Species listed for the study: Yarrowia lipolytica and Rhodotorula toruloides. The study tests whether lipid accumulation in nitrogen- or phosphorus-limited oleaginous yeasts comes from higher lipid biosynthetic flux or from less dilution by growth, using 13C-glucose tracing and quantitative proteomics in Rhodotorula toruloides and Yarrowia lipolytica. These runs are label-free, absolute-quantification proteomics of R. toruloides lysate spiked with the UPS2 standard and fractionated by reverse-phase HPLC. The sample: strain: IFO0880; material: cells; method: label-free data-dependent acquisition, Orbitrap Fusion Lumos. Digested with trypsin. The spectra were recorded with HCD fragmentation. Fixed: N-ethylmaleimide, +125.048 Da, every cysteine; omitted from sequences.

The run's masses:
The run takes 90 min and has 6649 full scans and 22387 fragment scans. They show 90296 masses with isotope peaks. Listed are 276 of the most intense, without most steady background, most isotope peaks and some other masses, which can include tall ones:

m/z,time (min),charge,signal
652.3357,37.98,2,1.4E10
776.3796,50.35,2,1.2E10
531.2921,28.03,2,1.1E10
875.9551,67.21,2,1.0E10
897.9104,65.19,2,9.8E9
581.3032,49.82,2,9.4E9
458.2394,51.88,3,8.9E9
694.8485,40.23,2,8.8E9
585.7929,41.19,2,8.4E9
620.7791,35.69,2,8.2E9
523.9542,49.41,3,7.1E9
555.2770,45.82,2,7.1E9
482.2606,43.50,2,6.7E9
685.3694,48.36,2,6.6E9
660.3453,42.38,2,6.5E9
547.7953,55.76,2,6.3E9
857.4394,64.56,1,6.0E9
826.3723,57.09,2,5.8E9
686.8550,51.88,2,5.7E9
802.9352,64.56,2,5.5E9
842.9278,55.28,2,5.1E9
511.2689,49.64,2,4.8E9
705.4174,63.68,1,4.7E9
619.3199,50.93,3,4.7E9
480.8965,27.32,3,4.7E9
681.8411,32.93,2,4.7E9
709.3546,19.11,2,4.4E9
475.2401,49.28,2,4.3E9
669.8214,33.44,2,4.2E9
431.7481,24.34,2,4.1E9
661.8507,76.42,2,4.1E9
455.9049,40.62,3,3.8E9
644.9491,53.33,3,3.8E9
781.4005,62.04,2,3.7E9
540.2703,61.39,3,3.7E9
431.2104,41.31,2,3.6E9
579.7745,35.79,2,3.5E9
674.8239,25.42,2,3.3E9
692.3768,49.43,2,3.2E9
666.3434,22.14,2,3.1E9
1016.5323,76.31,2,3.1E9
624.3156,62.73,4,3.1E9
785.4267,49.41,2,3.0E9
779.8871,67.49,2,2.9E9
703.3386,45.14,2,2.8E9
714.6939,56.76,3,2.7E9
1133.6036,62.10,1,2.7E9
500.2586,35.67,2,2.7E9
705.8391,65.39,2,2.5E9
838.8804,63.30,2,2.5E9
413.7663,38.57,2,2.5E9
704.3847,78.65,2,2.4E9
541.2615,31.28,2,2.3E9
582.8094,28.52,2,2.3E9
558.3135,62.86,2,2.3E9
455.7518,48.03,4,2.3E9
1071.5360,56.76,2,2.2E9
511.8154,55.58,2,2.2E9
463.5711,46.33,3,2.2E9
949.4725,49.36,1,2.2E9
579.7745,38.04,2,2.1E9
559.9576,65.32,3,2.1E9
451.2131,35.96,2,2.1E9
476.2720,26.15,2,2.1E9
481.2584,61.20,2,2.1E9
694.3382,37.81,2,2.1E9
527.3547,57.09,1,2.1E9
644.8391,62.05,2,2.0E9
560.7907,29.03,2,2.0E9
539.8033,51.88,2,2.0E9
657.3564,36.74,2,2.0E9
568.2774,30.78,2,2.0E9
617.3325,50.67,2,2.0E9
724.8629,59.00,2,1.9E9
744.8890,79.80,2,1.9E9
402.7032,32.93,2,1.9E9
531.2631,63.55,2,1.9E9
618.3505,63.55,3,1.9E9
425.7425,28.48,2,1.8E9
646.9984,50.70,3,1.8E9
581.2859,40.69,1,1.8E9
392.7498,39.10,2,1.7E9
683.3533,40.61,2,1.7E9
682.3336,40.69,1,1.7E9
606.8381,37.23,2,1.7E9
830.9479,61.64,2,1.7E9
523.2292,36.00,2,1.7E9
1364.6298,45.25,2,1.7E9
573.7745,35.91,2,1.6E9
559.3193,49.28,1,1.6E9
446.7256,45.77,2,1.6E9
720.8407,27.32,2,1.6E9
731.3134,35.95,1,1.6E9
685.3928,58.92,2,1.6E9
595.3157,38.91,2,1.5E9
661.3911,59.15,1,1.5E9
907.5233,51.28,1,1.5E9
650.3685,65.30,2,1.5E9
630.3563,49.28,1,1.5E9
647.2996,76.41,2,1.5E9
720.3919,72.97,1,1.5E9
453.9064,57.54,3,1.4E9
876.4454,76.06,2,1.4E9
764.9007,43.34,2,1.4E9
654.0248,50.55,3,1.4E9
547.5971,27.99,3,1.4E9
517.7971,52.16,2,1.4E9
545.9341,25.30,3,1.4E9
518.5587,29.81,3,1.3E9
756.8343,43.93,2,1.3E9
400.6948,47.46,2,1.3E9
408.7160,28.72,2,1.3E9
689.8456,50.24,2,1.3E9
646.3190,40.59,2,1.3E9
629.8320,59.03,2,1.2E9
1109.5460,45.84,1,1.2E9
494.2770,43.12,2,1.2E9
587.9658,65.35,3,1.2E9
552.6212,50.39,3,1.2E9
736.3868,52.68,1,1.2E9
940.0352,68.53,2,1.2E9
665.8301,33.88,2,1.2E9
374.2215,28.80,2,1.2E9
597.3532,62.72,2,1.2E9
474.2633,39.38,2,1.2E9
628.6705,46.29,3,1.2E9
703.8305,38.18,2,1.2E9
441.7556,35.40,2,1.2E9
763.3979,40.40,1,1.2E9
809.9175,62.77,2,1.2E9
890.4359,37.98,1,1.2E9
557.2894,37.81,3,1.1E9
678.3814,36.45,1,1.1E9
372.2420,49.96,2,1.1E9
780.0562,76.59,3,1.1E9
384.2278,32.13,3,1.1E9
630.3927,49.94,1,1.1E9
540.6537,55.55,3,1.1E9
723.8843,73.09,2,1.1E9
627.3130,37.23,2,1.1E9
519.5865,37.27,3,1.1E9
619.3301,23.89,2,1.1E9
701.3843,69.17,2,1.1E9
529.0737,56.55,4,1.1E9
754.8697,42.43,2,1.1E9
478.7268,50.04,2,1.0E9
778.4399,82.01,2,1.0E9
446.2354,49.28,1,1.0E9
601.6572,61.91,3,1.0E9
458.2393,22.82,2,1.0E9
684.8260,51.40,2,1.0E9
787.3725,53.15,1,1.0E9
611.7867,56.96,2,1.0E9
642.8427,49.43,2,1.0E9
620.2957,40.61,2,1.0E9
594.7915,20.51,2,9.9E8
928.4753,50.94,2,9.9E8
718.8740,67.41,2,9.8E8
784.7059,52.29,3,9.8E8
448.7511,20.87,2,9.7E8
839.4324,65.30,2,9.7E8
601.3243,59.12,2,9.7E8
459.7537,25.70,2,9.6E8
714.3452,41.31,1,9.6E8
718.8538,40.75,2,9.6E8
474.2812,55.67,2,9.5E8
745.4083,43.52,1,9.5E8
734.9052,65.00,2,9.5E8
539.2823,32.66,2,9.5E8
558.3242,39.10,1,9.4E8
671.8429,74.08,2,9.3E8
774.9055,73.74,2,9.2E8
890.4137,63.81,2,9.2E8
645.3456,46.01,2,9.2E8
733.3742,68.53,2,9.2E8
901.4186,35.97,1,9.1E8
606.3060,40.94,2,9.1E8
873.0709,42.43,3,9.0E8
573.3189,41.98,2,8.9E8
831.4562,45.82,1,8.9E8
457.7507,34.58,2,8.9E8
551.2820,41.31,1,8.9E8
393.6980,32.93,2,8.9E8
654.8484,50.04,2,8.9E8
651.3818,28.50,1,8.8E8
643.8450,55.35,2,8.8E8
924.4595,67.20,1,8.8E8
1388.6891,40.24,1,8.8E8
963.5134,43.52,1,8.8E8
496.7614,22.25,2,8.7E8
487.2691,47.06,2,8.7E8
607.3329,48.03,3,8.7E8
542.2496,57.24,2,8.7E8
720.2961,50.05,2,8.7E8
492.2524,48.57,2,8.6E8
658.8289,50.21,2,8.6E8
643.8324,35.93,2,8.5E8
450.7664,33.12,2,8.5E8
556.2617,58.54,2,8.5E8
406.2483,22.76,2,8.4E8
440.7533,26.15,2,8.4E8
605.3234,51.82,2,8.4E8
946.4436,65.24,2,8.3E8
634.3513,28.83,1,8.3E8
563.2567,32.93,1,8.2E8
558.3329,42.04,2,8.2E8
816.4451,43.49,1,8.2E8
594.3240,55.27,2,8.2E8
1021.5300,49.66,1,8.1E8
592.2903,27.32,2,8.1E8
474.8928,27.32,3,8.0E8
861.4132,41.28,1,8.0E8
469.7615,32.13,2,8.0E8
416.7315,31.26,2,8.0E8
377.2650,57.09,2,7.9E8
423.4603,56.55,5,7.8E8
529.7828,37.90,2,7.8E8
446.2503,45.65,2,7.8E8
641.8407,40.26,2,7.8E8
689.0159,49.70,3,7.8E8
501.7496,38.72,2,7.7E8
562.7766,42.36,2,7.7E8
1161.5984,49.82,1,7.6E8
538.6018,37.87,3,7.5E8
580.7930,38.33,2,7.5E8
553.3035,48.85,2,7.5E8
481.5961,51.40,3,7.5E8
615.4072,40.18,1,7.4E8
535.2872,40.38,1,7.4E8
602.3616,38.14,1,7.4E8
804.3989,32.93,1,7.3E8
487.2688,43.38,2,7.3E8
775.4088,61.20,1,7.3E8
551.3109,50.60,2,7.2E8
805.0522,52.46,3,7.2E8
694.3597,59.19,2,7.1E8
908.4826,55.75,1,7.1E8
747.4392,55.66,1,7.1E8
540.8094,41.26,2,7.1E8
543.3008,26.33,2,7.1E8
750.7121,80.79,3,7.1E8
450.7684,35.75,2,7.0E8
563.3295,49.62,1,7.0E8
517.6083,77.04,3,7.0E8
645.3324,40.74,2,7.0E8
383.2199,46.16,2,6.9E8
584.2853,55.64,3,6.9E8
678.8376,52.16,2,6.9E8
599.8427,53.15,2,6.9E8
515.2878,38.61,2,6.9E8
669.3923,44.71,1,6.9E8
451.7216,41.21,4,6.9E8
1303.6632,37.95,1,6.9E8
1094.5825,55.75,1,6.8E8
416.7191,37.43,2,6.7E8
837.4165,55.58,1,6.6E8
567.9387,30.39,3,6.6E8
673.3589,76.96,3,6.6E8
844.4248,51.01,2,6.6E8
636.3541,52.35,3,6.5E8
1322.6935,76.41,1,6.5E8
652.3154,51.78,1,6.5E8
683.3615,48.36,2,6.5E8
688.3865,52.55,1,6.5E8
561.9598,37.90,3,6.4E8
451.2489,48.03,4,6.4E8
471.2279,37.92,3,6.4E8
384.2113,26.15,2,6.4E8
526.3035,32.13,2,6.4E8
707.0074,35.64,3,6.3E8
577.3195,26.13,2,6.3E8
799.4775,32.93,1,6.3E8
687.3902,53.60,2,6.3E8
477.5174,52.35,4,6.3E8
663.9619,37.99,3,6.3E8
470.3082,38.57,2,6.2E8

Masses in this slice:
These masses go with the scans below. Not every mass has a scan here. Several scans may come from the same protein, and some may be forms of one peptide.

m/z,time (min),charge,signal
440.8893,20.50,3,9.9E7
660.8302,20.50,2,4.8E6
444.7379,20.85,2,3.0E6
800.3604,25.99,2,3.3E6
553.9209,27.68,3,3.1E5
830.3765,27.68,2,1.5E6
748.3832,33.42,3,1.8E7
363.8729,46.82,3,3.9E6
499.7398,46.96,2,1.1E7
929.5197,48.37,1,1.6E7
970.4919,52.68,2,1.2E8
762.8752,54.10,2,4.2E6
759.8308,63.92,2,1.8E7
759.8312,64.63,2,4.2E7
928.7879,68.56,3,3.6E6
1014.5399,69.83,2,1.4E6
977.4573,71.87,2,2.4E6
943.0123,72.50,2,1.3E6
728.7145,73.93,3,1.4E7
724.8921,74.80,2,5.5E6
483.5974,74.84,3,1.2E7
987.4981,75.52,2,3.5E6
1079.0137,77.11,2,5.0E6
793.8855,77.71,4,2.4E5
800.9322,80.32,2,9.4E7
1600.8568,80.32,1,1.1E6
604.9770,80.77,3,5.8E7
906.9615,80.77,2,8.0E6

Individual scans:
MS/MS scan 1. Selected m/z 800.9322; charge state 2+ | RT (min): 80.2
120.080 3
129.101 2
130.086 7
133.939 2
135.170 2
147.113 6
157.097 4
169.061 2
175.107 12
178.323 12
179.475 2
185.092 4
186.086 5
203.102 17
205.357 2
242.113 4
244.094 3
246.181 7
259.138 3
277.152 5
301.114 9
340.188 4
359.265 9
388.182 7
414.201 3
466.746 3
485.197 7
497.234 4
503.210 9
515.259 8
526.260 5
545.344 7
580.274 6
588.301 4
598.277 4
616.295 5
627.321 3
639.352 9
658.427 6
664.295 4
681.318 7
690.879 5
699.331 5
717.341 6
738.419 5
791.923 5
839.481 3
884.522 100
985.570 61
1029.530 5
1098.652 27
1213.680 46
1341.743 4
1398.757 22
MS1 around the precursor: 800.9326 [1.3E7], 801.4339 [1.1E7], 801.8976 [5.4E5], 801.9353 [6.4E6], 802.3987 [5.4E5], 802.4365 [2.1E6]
ID: TTGQDLTPELWLVK
Confidence in the match: secure
Also possible: none
Fragment annotation: 884.52 [y7], 985.57 [y8], 1213.68 [y10], 1098.65 [y9], 1398.76 [y12], 203.10 [b2], 175.11 [a2], 301.11 [internal GQD], 639.35 [internal PELWL], 359.27 [y3], 503.21 [b5], 388.18 [b4], 130.09 [y1-NH3], 545.34 [y4], 485.20 [b5-H2O], 246.18 [y2], 717.34 [b7], 147.11 [y1], 658.43 [y5], 699.33 [b7-H2O], 791.92 [p-H2O++], 738.42 [internal PELWLV], 186.09 [internal GQ], 690.88 [y12-H2O++], 616.30 [b6], 185.09 [b2-H2O], 242.11 [b3-H2O], 588.30 [a6], 1341.74 [y11], 598.28 [b6-H2O], 340.19 [internal PEL], 244.09 [internal QD], 414.20 [internal GQDL], 129.10 [y1-H2O]

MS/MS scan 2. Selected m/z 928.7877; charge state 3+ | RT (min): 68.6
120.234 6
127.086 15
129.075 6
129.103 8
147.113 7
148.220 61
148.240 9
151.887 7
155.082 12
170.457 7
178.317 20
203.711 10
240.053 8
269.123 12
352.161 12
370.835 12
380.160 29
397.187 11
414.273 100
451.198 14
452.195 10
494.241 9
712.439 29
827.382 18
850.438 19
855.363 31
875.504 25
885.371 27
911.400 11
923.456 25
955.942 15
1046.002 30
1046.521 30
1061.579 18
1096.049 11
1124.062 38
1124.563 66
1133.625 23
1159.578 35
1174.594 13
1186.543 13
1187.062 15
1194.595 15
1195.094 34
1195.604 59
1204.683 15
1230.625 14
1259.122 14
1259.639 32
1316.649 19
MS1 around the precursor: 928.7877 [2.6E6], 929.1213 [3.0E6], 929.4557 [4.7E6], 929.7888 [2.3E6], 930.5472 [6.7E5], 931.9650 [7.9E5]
ID: GPNGAAAGVGAQHSQDYAAWYGQIPGLK
Confidence in the match: probable
Also possible: none
Fragment annotation: 414.27 [y4], 1195.60 [y23++ 2nd isotope], 1195.09 [y23++ isotope], 380.16 [b5-NH3], 712.44 [y7], 875.50 [y8], 1061.58 [y9], 127.09 [a2], 1194.60 [y23++], 451.20 [b6-NH3], 155.08 [b2], 269.12 [b3], 397.19 [b5], 129.10 [y1-H2O], 147.11 [y1]

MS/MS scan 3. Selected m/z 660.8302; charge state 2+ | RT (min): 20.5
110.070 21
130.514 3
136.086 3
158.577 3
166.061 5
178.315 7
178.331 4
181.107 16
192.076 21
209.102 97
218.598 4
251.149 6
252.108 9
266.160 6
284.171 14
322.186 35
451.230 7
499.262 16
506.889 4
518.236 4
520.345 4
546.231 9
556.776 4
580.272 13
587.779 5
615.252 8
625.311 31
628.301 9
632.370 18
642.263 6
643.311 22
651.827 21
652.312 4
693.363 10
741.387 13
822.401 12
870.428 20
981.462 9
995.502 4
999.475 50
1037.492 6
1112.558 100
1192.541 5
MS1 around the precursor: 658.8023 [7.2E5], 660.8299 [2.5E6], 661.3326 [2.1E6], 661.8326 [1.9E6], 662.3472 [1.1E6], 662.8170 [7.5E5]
ID: AHLEELESQHK
Confidence in the match: secure
Also possible: none
Fragment annotation: 1112.56 [y9], 209.10 [b2], 999.48 [y8], 322.19 [b3], 625.31 [y10++], 110.07 [H immonium], 651.83 [p-H2O++], 870.43 [y7], 181.11 [a2], 499.26 [y4], 284.17 [y2], 741.39 [y6], 580.27 [b5], 822.40 [b7], 693.36 [b6], 981.46 [y8-H2O], 628.30 [y5], 451.23 [b4], 251.15 [internal HL], 1037.49 [b9], 266.16 [y2-H2O], 587.78 [b10++], 652.31 [p-NH3++], 556.78 [y9++]

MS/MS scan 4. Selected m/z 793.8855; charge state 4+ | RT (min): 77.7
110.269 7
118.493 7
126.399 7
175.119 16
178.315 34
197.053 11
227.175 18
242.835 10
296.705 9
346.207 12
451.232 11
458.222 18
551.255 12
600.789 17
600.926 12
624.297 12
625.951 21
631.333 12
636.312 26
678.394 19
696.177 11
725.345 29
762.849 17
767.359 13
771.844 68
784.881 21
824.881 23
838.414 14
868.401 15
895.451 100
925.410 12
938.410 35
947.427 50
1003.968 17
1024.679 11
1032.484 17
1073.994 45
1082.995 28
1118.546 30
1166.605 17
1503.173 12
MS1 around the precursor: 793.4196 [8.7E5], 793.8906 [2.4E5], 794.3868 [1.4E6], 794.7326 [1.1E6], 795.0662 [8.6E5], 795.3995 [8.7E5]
ID: RYTVEHEWVAFDDSTGLGTIGITDYAQK
Confidence in the match: secure
Also possible: none
Fragment annotation: 895.45 [y8], 947.43 [b16++], 1073.99 [b19-H2O++], 938.41 [b16-H2O++], 725.35 [y6], 1083.00 [b19++], 636.31 [b10++], 824.88 [b13++], 458.22 [b7++], 600.79 [b9++], 1032.48 [b18++], 1166.61 [y11], 1003.97 [b17++], 868.40 [b14++], 838.41 [y7], 767.36 [b12++], 624.30 [y5], 631.33 [y12-H2O++], 551.26 [b8++], 346.21 [y3]

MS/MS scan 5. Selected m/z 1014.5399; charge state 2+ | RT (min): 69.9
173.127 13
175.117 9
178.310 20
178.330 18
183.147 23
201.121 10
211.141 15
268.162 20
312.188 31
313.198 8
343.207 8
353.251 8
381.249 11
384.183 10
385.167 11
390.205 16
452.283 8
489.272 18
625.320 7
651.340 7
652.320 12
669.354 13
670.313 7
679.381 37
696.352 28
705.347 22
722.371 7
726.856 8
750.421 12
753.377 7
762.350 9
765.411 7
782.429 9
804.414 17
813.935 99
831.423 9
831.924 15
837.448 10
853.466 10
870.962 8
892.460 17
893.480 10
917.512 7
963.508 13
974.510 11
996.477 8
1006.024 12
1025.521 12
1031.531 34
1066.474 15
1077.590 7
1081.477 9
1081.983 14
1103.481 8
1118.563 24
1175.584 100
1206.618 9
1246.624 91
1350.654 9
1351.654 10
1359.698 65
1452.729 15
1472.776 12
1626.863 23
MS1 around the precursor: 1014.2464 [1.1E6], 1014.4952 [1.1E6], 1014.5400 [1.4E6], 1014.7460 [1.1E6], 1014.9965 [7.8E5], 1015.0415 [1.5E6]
ID: SISNPGLLAGSGGLVTDVSQR
Confidence in the match: secure
Also possible: none
Fragment annotation: 1175.58 [y12], 813.94 [y17++], 1246.62 [y13], 1359.70 [y14], 1031.53 [y10], 1118.56 [y11], 1626.86 [y17], 705.35 [y6], 268.16 [internal PGL], 489.27 [y4], 804.41 [y7], 390.21 [y3], 173.13 [a2], 669.35 [b7], 652.32 [b7-NH3], 1006.02 [p-NH3++], 1472.78 [y15], 974.51 [y9], 385.17 [b4-NH3], 384.18 [b4-H2O], 893.48 [b10-NH3], 201.12 [b2], 853.47 [b9], 175.12 [y1], 782.43 [b8], 1206.62 [b14-H2O], 870.96 [y18++], 452.28 [internal PGLLA], 651.34 [b7-H2O], 917.51 [y8], 765.41 [y16++]

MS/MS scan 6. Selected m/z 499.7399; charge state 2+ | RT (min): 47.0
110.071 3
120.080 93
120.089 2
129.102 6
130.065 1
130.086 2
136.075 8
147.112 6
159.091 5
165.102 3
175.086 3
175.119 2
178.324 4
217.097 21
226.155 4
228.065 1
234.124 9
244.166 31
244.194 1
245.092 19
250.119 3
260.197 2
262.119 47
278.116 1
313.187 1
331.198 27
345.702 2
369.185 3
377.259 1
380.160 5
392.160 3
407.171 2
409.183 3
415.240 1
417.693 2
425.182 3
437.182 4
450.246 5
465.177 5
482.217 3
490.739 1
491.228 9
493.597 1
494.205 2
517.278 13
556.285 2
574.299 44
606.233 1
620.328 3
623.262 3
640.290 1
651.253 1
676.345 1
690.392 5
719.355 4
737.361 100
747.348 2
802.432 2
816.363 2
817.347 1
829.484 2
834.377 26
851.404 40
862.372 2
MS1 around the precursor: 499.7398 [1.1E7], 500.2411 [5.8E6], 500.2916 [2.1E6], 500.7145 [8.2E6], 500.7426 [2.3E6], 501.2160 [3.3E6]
ID: FNYGWSPK
Confidence in the match: secure
Also possible: none
Fragment annotation: 737.36 [y6], 120.08 [F immonium], 262.12 [b2], 574.30 [y5], 851.40 [y7], 244.17 [y2], 331.20 [y3], 834.38 [y7-NH3], 245.09 [b2-NH3], 517.28 [y4], 234.12 [a2], 491.23 [p-NH3++], 136.08 [Y immonium], 147.11 [y1], 129.10 [y1-H2O], 465.18 [b4-NH3], 159.09 [W immonium], 719.36 [y6-H2O], 226.16 [y2-H2O], 425.18 [b3], 369.19 [y6++], 250.12 [internal NY-CO], 494.21 [internal YGWS], 407.17 [b3-H2O], 417.69 [y7-NH3++], 556.29 [y5-H2O], 130.09 [y1-NH3], 651.25 [b5-NH3], 490.74 [p-H2O++], 313.19 [y3-H2O], 278.12 [internal NY]

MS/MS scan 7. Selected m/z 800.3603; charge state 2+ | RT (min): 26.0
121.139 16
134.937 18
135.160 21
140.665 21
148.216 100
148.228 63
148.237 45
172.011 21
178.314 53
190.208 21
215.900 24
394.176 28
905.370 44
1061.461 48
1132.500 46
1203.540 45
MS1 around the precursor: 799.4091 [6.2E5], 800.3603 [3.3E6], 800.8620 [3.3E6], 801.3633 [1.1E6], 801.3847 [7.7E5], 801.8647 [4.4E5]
ID: GPNGAAAGVGAQHSQDY
Confidence in the match: probable
Also possible: none
Fragment annotation: 1061.46 [y10], 1132.50 [y11], 1203.54 [y12], 905.37 [y8]

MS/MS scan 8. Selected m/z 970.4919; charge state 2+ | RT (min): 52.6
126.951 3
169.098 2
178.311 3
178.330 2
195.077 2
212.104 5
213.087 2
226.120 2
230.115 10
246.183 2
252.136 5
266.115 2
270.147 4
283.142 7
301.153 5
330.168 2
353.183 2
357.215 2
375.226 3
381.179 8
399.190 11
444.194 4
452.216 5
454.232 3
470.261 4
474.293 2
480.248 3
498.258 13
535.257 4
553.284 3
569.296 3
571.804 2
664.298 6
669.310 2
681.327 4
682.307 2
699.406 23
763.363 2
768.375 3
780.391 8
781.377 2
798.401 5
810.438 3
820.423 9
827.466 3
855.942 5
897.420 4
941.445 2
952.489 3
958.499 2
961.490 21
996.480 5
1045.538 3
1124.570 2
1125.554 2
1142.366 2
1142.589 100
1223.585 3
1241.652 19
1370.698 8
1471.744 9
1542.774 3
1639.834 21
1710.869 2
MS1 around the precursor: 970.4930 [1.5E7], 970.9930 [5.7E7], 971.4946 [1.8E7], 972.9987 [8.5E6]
ID: QTAPATEVPSMQPQVEVK
Confidence in the match: secure
Also possible: none
Fragment annotation: 1142.59 [y10], 699.41 [y6], 961.49 [p-H2O++], 1639.83 [y15], 1241.65 [y11], 498.26 [internal PATEV], 399.19 [internal PATE], 230.12 [b2], 820.42 [y15++], 1471.74 [y13], 381.18 [b4-NH3], 780.39 [b8-H2O], 1370.70 [y12], 283.14 [b3-H2O], 301.15 [b3], 212.10 [b2-H2O], 452.22 [b5-NH3], 798.40 [b8], 252.14 [internal TAP-H2O], 855.94 [y16++], 270.15 [internal TAP], 681.33 [b7-H2O], 444.19 [internal PSMQ], 375.23 [y3], 1542.77 [y14], 1223.59 [b12-H2O], 810.44 [y7-NH3], 454.23 [internal PQVE], 827.47 [y7], 1045.54 [y9], 246.18 [y2], 213.09 [b2-NH3], 169.10 [internal AP], 1124.57 [y10-H2O], 330.17 [internal TEV], 571.80 [y10++], 1710.87 [y16], 958.50 [y8], 226.12 [internal QP], 781.38 [b8-NH3], 357.22 [y3-H2O], 1125.55 [y10-NH3], 474.29 [y4], 682.31 [b7-NH3]

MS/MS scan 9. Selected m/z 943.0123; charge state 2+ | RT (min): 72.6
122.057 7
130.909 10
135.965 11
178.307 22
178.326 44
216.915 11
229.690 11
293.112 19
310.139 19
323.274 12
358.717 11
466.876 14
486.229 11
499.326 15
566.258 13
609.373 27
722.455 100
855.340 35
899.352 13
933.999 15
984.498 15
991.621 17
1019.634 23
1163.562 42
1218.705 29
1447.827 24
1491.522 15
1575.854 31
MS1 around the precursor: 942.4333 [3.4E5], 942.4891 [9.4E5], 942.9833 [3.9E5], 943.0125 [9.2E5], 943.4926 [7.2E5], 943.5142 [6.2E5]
ID: REPILLPSIAQTQGAQY
Confidence in the match: probable
Also possible: none
Fragment annotation: 722.46 [b6], 1163.56 [y11], 1575.85 [b15], 1218.71 [b11], 609.37 [b5], 1447.83 [b13], 1019.63 [b9], 310.14 [y2], 293.11 [y2-NH3], 934.00 [p-H2O++], 566.26 [y5]

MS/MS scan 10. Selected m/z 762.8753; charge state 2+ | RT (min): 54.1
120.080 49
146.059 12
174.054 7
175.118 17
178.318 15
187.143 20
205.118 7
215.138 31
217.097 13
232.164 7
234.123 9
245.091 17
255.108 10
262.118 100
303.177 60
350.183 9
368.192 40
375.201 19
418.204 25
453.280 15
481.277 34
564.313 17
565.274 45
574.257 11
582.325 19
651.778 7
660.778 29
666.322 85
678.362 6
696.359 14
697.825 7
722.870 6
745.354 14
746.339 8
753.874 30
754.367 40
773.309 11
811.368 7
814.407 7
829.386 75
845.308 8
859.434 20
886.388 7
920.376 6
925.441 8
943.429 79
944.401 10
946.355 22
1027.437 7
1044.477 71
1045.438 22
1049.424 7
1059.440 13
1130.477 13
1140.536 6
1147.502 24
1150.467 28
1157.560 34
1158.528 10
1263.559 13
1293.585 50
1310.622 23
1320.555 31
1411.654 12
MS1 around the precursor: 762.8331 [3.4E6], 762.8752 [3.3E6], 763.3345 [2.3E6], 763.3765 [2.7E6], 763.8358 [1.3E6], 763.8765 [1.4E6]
ID: LTH(+15.99)LTNYTFDGAR
Confidence in the match: probable
Also possible: none
Fragment annotation: 666.32 [y6], 943.43 [y8], 829.39 [y7], 1044.48 [y9], 303.18 [y3], 1293.59 [y11-NH3], 120.08 [F immonium], 565.27 [y5], 754.37 [p-NH3++], 368.19 [b3], 1157.56 [y10], 481.28 [b4], 215.14 [b2], 753.87 [p-H2O++], 418.20 [y4], 1310.62 [y11], 859.43 [b7], 187.14 [a2], 582.33 [b5], 564.31 [b5-H2O], 175.12 [y1], 453.28 [a4], 696.36 [b6], 1411.65 [y12], 255.11 [internal TH(+15.99)], 350.18 [b3-H2O], 1027.44 [y9-NH3], 811.37 [y7-H2O], 697.83 [y12-NH3++], 678.36 [b6-H2O], 1140.54 [y10-NH3]

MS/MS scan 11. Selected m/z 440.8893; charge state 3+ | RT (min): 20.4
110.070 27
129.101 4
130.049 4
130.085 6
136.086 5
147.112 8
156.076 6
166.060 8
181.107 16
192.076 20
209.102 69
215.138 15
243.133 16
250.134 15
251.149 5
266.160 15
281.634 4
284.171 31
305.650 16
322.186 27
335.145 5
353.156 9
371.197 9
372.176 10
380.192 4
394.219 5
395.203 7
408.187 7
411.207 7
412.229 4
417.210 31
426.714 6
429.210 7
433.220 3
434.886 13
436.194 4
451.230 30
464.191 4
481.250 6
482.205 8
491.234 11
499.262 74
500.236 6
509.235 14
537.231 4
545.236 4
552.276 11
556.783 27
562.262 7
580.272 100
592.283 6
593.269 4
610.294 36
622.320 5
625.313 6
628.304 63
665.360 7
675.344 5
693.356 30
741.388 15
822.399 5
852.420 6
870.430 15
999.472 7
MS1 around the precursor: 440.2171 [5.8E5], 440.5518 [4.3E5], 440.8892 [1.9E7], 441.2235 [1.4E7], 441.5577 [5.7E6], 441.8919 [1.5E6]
Same neutral mass as scan 3, at another charge and at about the same time. Recurring here: scan 3's y2, y4, y5, y6, y7, y8, y9++ and y10++.
ID: AHLEELESQHK
Confidence in the match: secure
Also possible: none
Fragment annotation: 580.27 [b5], 499.26 [y4], 209.10 [b2], 628.30 [y5], 610.29 [y5-H2O], 284.17 [y2], 417.21 [y10+++], 451.23 [b4], 693.36 [b6], 556.78 [y9++], 322.19 [b3], 110.07 [H immonium], 305.65 [y5-H2O++], 243.13 [internal LE], 181.11 [a2], 870.43 [y7], 741.39 [y6], 215.14 [internal LE-CO], 266.16 [y2-H2O], 250.13 [y4++], 509.24 [internal HLEE], 434.89 [p-H2O+++], 491.23 [y8-H2O++], 552.28 [a5], 372.18 [internal LEE], 371.20 [y6++], 353.16 [internal SQH], 147.11 [y1], 562.26 [b5-H2O], 999.47 [y8], 665.36 [a6], 395.20 [y3-NH3], 625.31 [y10++], 426.71 [y7-H2O++], 130.09 [y1-NH3], 500.24 [y8++], 852.42 [y7-H2O], 481.25 [y4-H2O], 251.15 [internal HL], 675.34 [b6-H2O], 822.40 [b7], 394.22 [y3-H2O], 335.15 [internal SQH-H2O], 129.10 [y1-H2O], 380.19 [internal HLE], 412.23 [y3], 281.63 [b5-H2O++], 433.22 [b4-H2O]

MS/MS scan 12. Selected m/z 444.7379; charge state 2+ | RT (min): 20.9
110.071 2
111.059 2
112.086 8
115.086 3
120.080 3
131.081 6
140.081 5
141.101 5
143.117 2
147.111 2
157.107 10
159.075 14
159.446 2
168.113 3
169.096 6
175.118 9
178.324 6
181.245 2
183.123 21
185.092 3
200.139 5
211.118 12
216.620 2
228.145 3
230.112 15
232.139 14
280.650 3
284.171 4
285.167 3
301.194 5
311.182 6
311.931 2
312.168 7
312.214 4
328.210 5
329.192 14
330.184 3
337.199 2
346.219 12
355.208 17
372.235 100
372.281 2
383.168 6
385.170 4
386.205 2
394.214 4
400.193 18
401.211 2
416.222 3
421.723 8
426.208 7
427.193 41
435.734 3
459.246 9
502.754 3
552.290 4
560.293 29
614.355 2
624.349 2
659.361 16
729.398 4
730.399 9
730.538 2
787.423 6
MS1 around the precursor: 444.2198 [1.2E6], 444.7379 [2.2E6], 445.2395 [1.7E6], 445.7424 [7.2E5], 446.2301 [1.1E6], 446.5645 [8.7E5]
ID: TGAVTFHR
Confidence in the match: secure
Also possible: none
Fragment annotation: 560.29 [y4], 659.36 [y5], 230.11 [b3], 159.08 [b2], 157.11 [y1-H2O], 730.40 [y6], 459.25 [y3], 175.12 [y1], 112.09 [R-NH3 immonium], 131.08 [a2], 787.42 [y7], 394.21 [y7++], 330.18 [y5++], 435.73 [p-H2O++], 280.65 [y4++], 120.08 [F immonium], 110.07 [H immonium]

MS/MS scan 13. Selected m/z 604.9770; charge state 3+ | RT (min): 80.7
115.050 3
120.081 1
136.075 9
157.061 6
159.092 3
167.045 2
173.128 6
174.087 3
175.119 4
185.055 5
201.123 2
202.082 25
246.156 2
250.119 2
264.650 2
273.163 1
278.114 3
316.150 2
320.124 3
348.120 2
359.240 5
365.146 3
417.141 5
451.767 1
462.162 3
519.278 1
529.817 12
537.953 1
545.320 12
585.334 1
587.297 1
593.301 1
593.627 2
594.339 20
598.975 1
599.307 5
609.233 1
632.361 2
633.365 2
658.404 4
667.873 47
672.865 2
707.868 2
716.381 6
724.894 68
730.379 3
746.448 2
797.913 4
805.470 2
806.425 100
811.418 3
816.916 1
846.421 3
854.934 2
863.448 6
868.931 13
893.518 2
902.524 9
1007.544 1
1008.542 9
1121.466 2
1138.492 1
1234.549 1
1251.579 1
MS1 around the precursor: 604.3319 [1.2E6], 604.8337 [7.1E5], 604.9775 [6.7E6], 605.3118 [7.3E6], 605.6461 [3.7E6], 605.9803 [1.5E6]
ID: SNYNFERPFLWLAR
Confidence in the match: secure
Also possible: none
Fragment annotation: 806.43 [y12++], 724.89 [y11++], 667.87 [y10++], 202.08 [b2], 594.34 [y9++], 545.32 [y4], 529.82 [y8++], 902.52 [y7], 136.08 [Y immonium], 716.38 [y11-NH3++], 863.45 [y13++], 185.06 [b2-NH3], 599.31 [p-NH3+++], 359.24 [y3], 797.91 [y12-NH3++], 658.40 [y5], 175.12 [y1], 365.15 [b3], 462.16 [b4-NH3], 159.09 [W immonium], 174.09 [a2], 278.11 [internal NY], 854.93 [y13-NH3++], 348.12 [b3-NH3], 246.16 [y2], 250.12 [internal NY-CO], 264.65 [y4-NH3++], 805.47 [y6], 585.33 [y9-H2O++], 1138.49 [b9-NH3], 451.77 [y7++], 598.98 [p-H2O+++], 609.23 [b5-NH3], 1251.58 [b10-NH3], 537.95 [y12+++], 120.08 [F immonium], 273.16 [y4++]
Likely also present: SIDFILSGEVK (2+), giving 201.12 [b2], 316.15 [b3], 519.28 [y5], 632.36 [y6], 1007.54 [y9]

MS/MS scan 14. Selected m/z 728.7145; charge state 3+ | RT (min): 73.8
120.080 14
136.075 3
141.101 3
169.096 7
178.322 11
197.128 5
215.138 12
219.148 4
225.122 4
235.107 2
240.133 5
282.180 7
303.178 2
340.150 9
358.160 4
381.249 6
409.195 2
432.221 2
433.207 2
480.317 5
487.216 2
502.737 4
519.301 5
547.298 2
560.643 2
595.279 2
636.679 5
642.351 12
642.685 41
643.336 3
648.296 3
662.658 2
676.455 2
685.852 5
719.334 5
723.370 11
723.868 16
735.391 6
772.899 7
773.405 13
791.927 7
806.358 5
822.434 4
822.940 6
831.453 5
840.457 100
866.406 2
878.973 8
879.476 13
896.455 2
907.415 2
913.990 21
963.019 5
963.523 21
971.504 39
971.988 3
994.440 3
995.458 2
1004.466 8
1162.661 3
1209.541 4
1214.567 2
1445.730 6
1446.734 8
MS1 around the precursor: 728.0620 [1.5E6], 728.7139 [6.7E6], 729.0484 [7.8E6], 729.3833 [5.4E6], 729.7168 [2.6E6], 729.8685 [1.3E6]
ID: EIDFPLVRPIPTSATDEQR
Confidence in the match: secure
Also possible: none
Fragment annotation: 840.46 [y15++], 971.50 [y17++], 913.99 [y16++], 120.08 [F immonium], 215.14 [a2], 340.15 [b3-H2O], 1004.47 [y9], 791.93 [y14++], 735.39 [y13++], 685.85 [y12++], 719.33 [y6], 831.45 [y15-H2O++], 806.36 [y7], 358.16 [b3], 225.12 [b2-H2O], 502.74 [y9++], 1162.66 [b10-H2O], 648.30 [y5], 676.46 [internal PLVRPI], 487.22 [b4-H2O], 432.22 [y3], 303.18 [y2], 907.42 [y8]

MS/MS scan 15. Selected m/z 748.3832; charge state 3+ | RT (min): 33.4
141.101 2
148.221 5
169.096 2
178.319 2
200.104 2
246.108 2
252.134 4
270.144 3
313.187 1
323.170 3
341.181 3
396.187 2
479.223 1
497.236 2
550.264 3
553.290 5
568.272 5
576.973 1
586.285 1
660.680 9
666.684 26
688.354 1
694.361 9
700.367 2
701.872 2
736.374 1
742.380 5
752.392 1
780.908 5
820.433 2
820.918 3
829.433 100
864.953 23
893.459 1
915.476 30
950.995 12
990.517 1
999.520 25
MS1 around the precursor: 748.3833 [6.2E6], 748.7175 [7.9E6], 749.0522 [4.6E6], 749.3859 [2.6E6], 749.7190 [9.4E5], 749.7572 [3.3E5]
ID: SGTPATAPGTSAGASRPTLAATSGR
Confidence in the match: probable
Also possible: none
Fragment annotation: 829.43 [y18++], 915.48 [y20++], 666.68 [y22+++], 999.52 [y22++], 864.95 [y19++], 951.00 [y21++], 742.38 [p-H2O+++], 780.91 [y17++], 568.27 [b7-H2O], 252.13 [internal TPA-H2O], 270.14 [internal TPA], 341.18 [internal PATA], 820.92 [y18-NH3++], 169.10 [internal PA], 701.87 [y15++], 246.11 [b3], 700.37 [y23+++], 820.43 [y18-H2O++], 396.19 [b5-H2O], 497.24 [b6-H2O], 141.10 [internal PA-CO], 200.10 [internal AGA], 586.29 [b7], 990.52 [y22-H2O++], 752.39 [y16++]

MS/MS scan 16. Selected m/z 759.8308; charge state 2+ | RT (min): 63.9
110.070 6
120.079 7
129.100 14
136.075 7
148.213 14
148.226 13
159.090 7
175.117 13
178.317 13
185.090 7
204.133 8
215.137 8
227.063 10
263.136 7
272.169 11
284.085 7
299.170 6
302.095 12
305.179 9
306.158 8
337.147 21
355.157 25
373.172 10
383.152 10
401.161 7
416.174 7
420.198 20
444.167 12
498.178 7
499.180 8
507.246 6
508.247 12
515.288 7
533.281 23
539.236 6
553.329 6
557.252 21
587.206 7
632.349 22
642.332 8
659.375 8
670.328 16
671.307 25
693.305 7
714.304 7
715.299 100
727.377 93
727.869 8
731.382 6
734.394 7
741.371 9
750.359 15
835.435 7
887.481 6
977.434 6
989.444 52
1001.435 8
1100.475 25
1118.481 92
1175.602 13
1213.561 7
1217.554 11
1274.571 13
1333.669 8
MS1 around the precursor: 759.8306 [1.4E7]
ID: EDGVECEVINMR
Confidence in the match: secure
Also possible: none
Fragment annotation: 1118.48 [y8], 989.44 [y7], 1100.48 [y8-H2O], 533.28 [y4], 632.35 [y5], 420.20 [y3], 175.12 [y1], 1274.57 [y10], 302.10 [b3], 1217.55 [y9], 383.15 [b4-H2O], 227.06 [b2-H2O], 306.16 [y2], 284.09 [b3-H2O], 401.16 [b4]

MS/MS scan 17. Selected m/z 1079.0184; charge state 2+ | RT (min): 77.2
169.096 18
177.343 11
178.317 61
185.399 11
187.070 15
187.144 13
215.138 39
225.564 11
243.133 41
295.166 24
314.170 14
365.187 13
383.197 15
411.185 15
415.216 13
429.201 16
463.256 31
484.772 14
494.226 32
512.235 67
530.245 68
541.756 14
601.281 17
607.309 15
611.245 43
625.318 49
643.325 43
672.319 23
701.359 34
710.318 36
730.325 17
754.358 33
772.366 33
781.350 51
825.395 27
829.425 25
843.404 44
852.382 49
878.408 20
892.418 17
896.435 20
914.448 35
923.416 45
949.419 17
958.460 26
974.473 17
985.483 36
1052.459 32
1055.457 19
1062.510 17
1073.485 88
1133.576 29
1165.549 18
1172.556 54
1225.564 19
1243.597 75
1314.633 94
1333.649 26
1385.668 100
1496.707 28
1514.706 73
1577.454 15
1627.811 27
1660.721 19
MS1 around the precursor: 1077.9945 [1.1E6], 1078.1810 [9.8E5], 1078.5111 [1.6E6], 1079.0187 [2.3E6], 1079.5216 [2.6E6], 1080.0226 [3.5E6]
ID: ELADTLEAAAVDEQHTPALY
Confidence in the match: secure
Also possible: none
Fragment annotation: 1385.67 [y13], 1314.63 [y12], 1073.49 [y9], 1243.60 [y11], 1514.71 [y14], 530.25 [b5], 512.24 [b5-H2O], 1172.56 [y10], 625.32 [b6-H2O], 923.42 [b18-NH3++], 843.40 [b8], 643.33 [b6], 243.13 [b2], 215.14 [a2], 985.48 [b10], 914.45 [b9], 701.36 [y6], 772.37 [b7], 754.36 [b7-H2O], 463.26 [y4], 1496.71 [y14-H2O], 1627.81 [y15], 825.40 [b8-H2O], 958.46 [y8], 829.43 [y7], 295.17 [y2], 896.44 [b17++], 1225.56 [y11-H2O], 169.10 [internal PA], 429.20 [b4], 411.19 [b4-H2O], 187.07 [internal AD], 314.17 [b3], 415.22 [internal TLEA]

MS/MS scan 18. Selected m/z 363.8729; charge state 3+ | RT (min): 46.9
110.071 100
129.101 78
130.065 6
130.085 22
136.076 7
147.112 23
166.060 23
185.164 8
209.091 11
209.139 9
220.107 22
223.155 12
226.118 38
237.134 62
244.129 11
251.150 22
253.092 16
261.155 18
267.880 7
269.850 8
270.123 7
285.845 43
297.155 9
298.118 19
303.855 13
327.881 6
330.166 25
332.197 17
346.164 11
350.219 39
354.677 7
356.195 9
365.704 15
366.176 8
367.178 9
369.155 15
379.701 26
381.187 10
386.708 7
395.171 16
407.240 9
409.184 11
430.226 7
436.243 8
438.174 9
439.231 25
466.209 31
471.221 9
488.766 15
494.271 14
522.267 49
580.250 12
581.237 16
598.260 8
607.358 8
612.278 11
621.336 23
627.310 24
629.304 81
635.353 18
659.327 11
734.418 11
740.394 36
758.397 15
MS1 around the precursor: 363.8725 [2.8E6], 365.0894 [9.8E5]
ID: LVHLGVDHLS
Confidence in the match: secure
Also possible: none
Fragment annotation: 110.07 [H immonium], 350.22 [b3], 740.39 [y7], 439.23 [y8++], 627.31 [y6], 488.77 [y9++], 734.42 [b7], 409.18 [internal GVDH], 356.20 [y3], 407.24 [internal VHLG], 471.22 [y4], 366.18 [internal DHL], 185.16 [a2], 436.24 [b8++], 430.23 [y8-H2O++]

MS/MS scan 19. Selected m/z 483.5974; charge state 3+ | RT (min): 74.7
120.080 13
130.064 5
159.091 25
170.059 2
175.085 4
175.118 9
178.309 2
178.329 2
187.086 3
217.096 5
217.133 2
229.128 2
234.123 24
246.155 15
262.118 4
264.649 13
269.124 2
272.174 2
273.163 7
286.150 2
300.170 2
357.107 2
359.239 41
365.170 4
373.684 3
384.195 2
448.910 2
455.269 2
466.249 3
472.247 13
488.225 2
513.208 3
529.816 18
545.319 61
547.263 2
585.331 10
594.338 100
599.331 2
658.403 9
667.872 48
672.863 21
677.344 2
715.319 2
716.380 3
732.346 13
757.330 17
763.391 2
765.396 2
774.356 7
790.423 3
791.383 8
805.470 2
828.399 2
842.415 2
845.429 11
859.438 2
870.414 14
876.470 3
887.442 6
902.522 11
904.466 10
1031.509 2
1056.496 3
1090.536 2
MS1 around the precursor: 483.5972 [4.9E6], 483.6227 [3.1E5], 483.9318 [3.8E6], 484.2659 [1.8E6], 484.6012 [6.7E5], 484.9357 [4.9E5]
Compared with scan 13, the neutral mass is about 364.14 Da lighter. The peaks in common include scan 13's y4, y4++, y5, y6, y7, y8++, y9++ and y10++.
ID: NFERPFLWLAR
Confidence in the match: secure
Also possible: none
Fragment annotation: 594.34 [y9++], 545.32 [y4], 667.87 [y10++], 359.24 [y3], 159.09 [W immonium], 234.12 [a2], 529.82 [y8++], 246.16 [y2], 264.65 [y4-NH3++], 120.08 [F immonium], 902.52 [y7], 585.33 [y9-H2O++], 904.47 [b7], 658.40 [y5], 175.12 [y1], 791.38 [b6], 774.36 [b6-NH3], 273.16 [y4++], 887.44 [b7-NH3], 262.12 [b2], 876.47 [a7], 286.15 [internal ER], 805.47 [y6], 229.13 [y2-NH3], 272.17 [internal LW-CO], 300.17 [internal LW], 763.39 [a6], 547.26 [b4], 1090.54 [b8]

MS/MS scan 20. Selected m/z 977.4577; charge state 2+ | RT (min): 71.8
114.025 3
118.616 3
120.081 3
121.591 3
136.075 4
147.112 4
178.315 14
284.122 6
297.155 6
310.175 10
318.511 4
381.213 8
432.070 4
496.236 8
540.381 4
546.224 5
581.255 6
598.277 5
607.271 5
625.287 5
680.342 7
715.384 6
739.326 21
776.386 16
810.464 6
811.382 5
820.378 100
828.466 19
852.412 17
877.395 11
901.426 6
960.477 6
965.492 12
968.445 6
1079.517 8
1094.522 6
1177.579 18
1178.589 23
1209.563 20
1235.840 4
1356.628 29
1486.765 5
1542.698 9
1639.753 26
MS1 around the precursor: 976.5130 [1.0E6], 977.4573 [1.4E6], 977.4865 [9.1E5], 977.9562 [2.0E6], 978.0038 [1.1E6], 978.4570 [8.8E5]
ID: LSNPGEFDELLNEDAYK
Confidence in the match: secure
Also possible: none
Fragment annotation: 820.38 [y14++], 1356.63 [y11], 1639.75 [y14], 739.33 [y6], 1209.56 [y10], 852.41 [y7], 965.49 [y8], 877.40 [y15++], 310.18 [y2], 1542.70 [y13], 381.21 [y3], 496.24 [y4], 284.12 [internal PGE], 968.45 [p-H2O++], 1094.52 [y9], 297.16 [b3-H2O], 581.26 [b6-NH3], 607.27 [y5-H2O], 625.29 [y5], 598.28 [b6], 811.38 [y14-H2O++], 147.11 [y1], 136.08 [Y immonium], 120.08 [F immonium]

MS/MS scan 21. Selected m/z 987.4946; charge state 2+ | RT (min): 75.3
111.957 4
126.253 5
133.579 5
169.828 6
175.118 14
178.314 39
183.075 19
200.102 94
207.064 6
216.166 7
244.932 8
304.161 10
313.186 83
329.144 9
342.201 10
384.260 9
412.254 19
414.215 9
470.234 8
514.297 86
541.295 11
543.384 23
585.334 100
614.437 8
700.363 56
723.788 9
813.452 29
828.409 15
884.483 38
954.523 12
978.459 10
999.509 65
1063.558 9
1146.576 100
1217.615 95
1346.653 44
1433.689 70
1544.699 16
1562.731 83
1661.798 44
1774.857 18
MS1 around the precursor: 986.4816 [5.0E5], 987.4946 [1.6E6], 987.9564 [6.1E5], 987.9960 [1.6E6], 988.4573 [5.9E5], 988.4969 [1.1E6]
ID: AQIVESEAFDALDAPIER
Confidence in the match: secure
Also possible: none
Fragment annotation: 585.33 [y5], 1146.58 [y10], 1217.62 [y11], 200.10 [b2], 514.30 [y4], 313.19 [b3], 1562.73 [y14], 1433.69 [y13], 999.51 [y9], 700.36 [y6], 1346.65 [y12], 1661.80 [y15], 884.48 [y8], 813.45 [y7], 183.08 [b2-NH3], 412.25 [b4], 828.41 [b8], 175.12 [y1], 541.30 [b5], 342.20 [internal IVE], 304.16 [y2], 384.26 [a4]

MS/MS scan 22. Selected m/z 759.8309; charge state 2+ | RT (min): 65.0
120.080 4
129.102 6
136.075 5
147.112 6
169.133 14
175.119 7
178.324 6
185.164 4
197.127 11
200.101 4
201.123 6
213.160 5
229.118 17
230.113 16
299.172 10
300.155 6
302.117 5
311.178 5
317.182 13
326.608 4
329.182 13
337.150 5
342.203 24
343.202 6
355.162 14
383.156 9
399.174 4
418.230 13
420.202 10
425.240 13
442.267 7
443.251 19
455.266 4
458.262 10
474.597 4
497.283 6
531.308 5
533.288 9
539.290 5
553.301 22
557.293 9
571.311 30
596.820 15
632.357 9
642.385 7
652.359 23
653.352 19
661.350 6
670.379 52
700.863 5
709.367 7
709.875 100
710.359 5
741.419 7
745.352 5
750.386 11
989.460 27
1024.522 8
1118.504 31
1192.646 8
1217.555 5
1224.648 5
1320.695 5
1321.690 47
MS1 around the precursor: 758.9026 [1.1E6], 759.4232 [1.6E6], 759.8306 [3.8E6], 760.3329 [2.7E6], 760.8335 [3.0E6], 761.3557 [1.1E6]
Same precursor as scan 16. The peaks in common include that scan's y1, y3, y4, y5, y7, y8 and y9.
ID: EDGVECEVINMR
Confidence in the match: probable
Also possible: none
Fragment annotation: 1118.50 [y8], 989.46 [y7], 420.20 [y3], 533.29 [y4], 383.16 [b4-H2O], 632.36 [y5], 175.12 [y1], 1217.56 [y9]

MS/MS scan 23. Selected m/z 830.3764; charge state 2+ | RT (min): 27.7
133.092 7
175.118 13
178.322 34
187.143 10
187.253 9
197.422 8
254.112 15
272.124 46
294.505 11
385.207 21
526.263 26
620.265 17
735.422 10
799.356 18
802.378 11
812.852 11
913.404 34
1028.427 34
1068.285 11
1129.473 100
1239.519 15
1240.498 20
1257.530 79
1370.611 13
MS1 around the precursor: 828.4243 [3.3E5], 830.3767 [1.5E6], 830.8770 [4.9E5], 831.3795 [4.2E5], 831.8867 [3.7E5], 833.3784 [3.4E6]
ID: STTLQTDNGSEYTSR
Confidence in the match: secure
Also possible: none
Fragment annotation: 1129.47 [y10], 1257.53 [y11], 272.12 [b3-H2O], 1028.43 [y9], 913.40 [y8], 526.26 [y4], 385.21 [b4-H2O], 1240.50 [y11-NH3], 799.36 [y7], 620.27 [y11-H2O++], 1239.52 [y11-H2O], 1370.61 [y12], 175.12 [y1]

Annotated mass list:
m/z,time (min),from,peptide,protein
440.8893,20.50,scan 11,AHLEELESQHK,"a variant or close relative of von Willebrand factor, type A domain containing protein (A0A511KMA4)"
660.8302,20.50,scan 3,AHLEELESQHK,"a variant or close relative of von Willebrand factor, type A domain containing protein (A0A511KMA4)"
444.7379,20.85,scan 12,TGAVTFHR,GTP-binding nuclear protein (A0A061AIQ2)
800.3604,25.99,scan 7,GPNGAAAGVGAQHSQDY,Pyruvate dehydrogenase E1 component subunit beta (A0A061AJ92)
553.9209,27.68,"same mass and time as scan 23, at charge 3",STTLQTDNGSEYTSR,FGENESH: predicted gene_4.215 protein (A0A0K3CCD9)
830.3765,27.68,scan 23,STTLQTDNGSEYTSR,FGENESH: predicted gene_4.215 protein (A0A0K3CCD9)
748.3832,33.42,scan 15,SGTPATAPGTSAGASRPTLAATSGR,Fungal specific transcription factor domain-domain containing protein (A0A0K3CJF2)
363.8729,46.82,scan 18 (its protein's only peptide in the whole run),LVHLGVDHLS,Succinate semialdehyde dehydrogenase (A0A2T0A4G9) (rests on one peptide)
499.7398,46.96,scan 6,FNYGWSPK,BY PROTMAP: gi|472583183|gb|EMS20837.1| mitochondrial import receptor subunit TOM40 [Rhodosporidium toruloides NP11] gi|647397407|emb|CDR40390.1| RHTO0S05e02762g1_1 [Rhodosporidium toruloides] (A0A0K3CK86)
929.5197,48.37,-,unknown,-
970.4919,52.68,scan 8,QTAPATEVPSMQPQVEVK,Fungal specific transcription factor domain-domain containing protein (A0A0K3CJF2)
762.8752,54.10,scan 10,LTH(+15.99)LTNYTFDGAR,BY PROTMAP: gi|472583183|gb|EMS20837.1| mitochondrial import receptor subunit TOM40 [Rhodosporidium toruloides NP11] gi|647397407|emb|CDR40390.1| RHTO0S05e02762g1_1 [Rhodosporidium toruloides] (A0A0K3CK86)
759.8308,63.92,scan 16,EDGVECEVINMR,Pyruvate dehydrogenase E1 component subunit beta (A0A061AJ92)
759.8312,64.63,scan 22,EDGVECEVINMR,Pyruvate dehydrogenase E1 component subunit beta (A0A061AJ92)
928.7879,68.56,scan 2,GPNGAAAGVGAQHSQDYAAWYGQIPGLK,Pyruvate dehydrogenase E1 component subunit beta (A0A061AJ92)
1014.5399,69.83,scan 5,SISNPGLLAGSGGLVTDVSQR,Fungal specific transcription factor domain-domain containing protein (A0A0K3CJF2)
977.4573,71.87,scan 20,LSNPGEFDELLNEDAYK,Glycine cleavage system H protein (A0A511KI00)
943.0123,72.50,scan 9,REPILLPSIAQTQGAQY,Fungal specific transcription factor domain-domain containing protein (A0A0K3CJF2)
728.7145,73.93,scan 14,EIDFPLVRPIPTSATDEQR,FGENESH: predicted gene_4.215 protein (A0A0K3CCD9)
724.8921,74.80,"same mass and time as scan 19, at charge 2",NFERPFLWLAR,GTP-binding nuclear protein (A0A061AIQ2)
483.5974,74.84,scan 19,NFERPFLWLAR,GTP-binding nuclear protein (A0A061AIQ2)
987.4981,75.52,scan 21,AQIVESEAFDALDAPIER,Pyruvate dehydrogenase E1 component subunit beta (A0A061AJ92)
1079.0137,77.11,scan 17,ELADTLEAAAVDEQHTPALY,Fungal specific transcription factor domain-domain containing protein (A0A0K3CJF2)
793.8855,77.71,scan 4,RYTVEHEWVAFDDSTGLGTIGITDYAQK,Glycine cleavage system H protein (A0A511KI00)
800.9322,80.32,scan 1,TTGQDLTPELWLVK,"a variant or close relative of von Willebrand factor, type A domain containing protein (A0A511KMA4)"
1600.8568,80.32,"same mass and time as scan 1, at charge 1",TTGQDLTPELWLVK,"a variant or close relative of von Willebrand factor, type A domain containing protein (A0A511KMA4)"
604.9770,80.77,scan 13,SNYNFERPFLWLAR,GTP-binding nuclear protein (A0A061AIQ2)
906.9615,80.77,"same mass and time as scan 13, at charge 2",SNYNFERPFLWLAR,GTP-binding nuclear protein (A0A061AIQ2)

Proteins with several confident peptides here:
- Scans 1, 3 and 11: 2 peptides of von Willebrand factor, type A domain containing protein (Rt10032_c15g5517, A0A511KMA4) or of its close relatives.
- Scans 2, 7, 16, 21 and 22: 4 peptides of Pyruvate dehydrogenase E1 component subunit beta (RHTO0S_02e11936g, A0A061AJ92). These scans cover residues 189-216, 302-313 and 351-368 of its 404 residues.
- Scans 4 and 20: 2 peptides of Glycine cleavage system H protein (Rt10032_c08g3513, A0A511KI00). These scans cover residues 38-65 and 137-153 of its 163 residues.
- Scans 5, 8, 9, 15 and 17: 5 peptides of Fungal specific transcription factor domain-domain containing protein (FGENESH: predicted gene_11.131, A0A0K3CJF2). These scans cover residues 165-185, 225-249, 259-275, 887-906 and 1126-1143 of its 1159 residues.
- Scans 6 and 10: 2 peptides of BY PROTMAP: gi|472583183|gb|EMS20837.1| mitochondrial import receptor subunit TOM40 [Rhodosporidium toruloides NP11] gi|647397407|emb|CDR40390.1| RHTO0S05e02762g1_1 [Rhodosporidium toruloides] (FGENESH: predicted gene_6.424, A0A0K3CK86). These scans cover residues 65-77 and 140-147 of its 376 residues.
- Scans 12, 13 and 19: 3 peptides of GTP-binding nuclear protein (AAT19DRAFT_8534, A0A061AIQ2). These scans cover residues 133-140 and 153-166 of its 217 residues.
- Scans 14 and 23: 2 peptides of FGENESH: predicted gene_4.215 protein (FGENESH: predicted gene_4.215, A0A0K3CCD9). These scans cover residues 155-173 and 628-642 of its 2233 residues.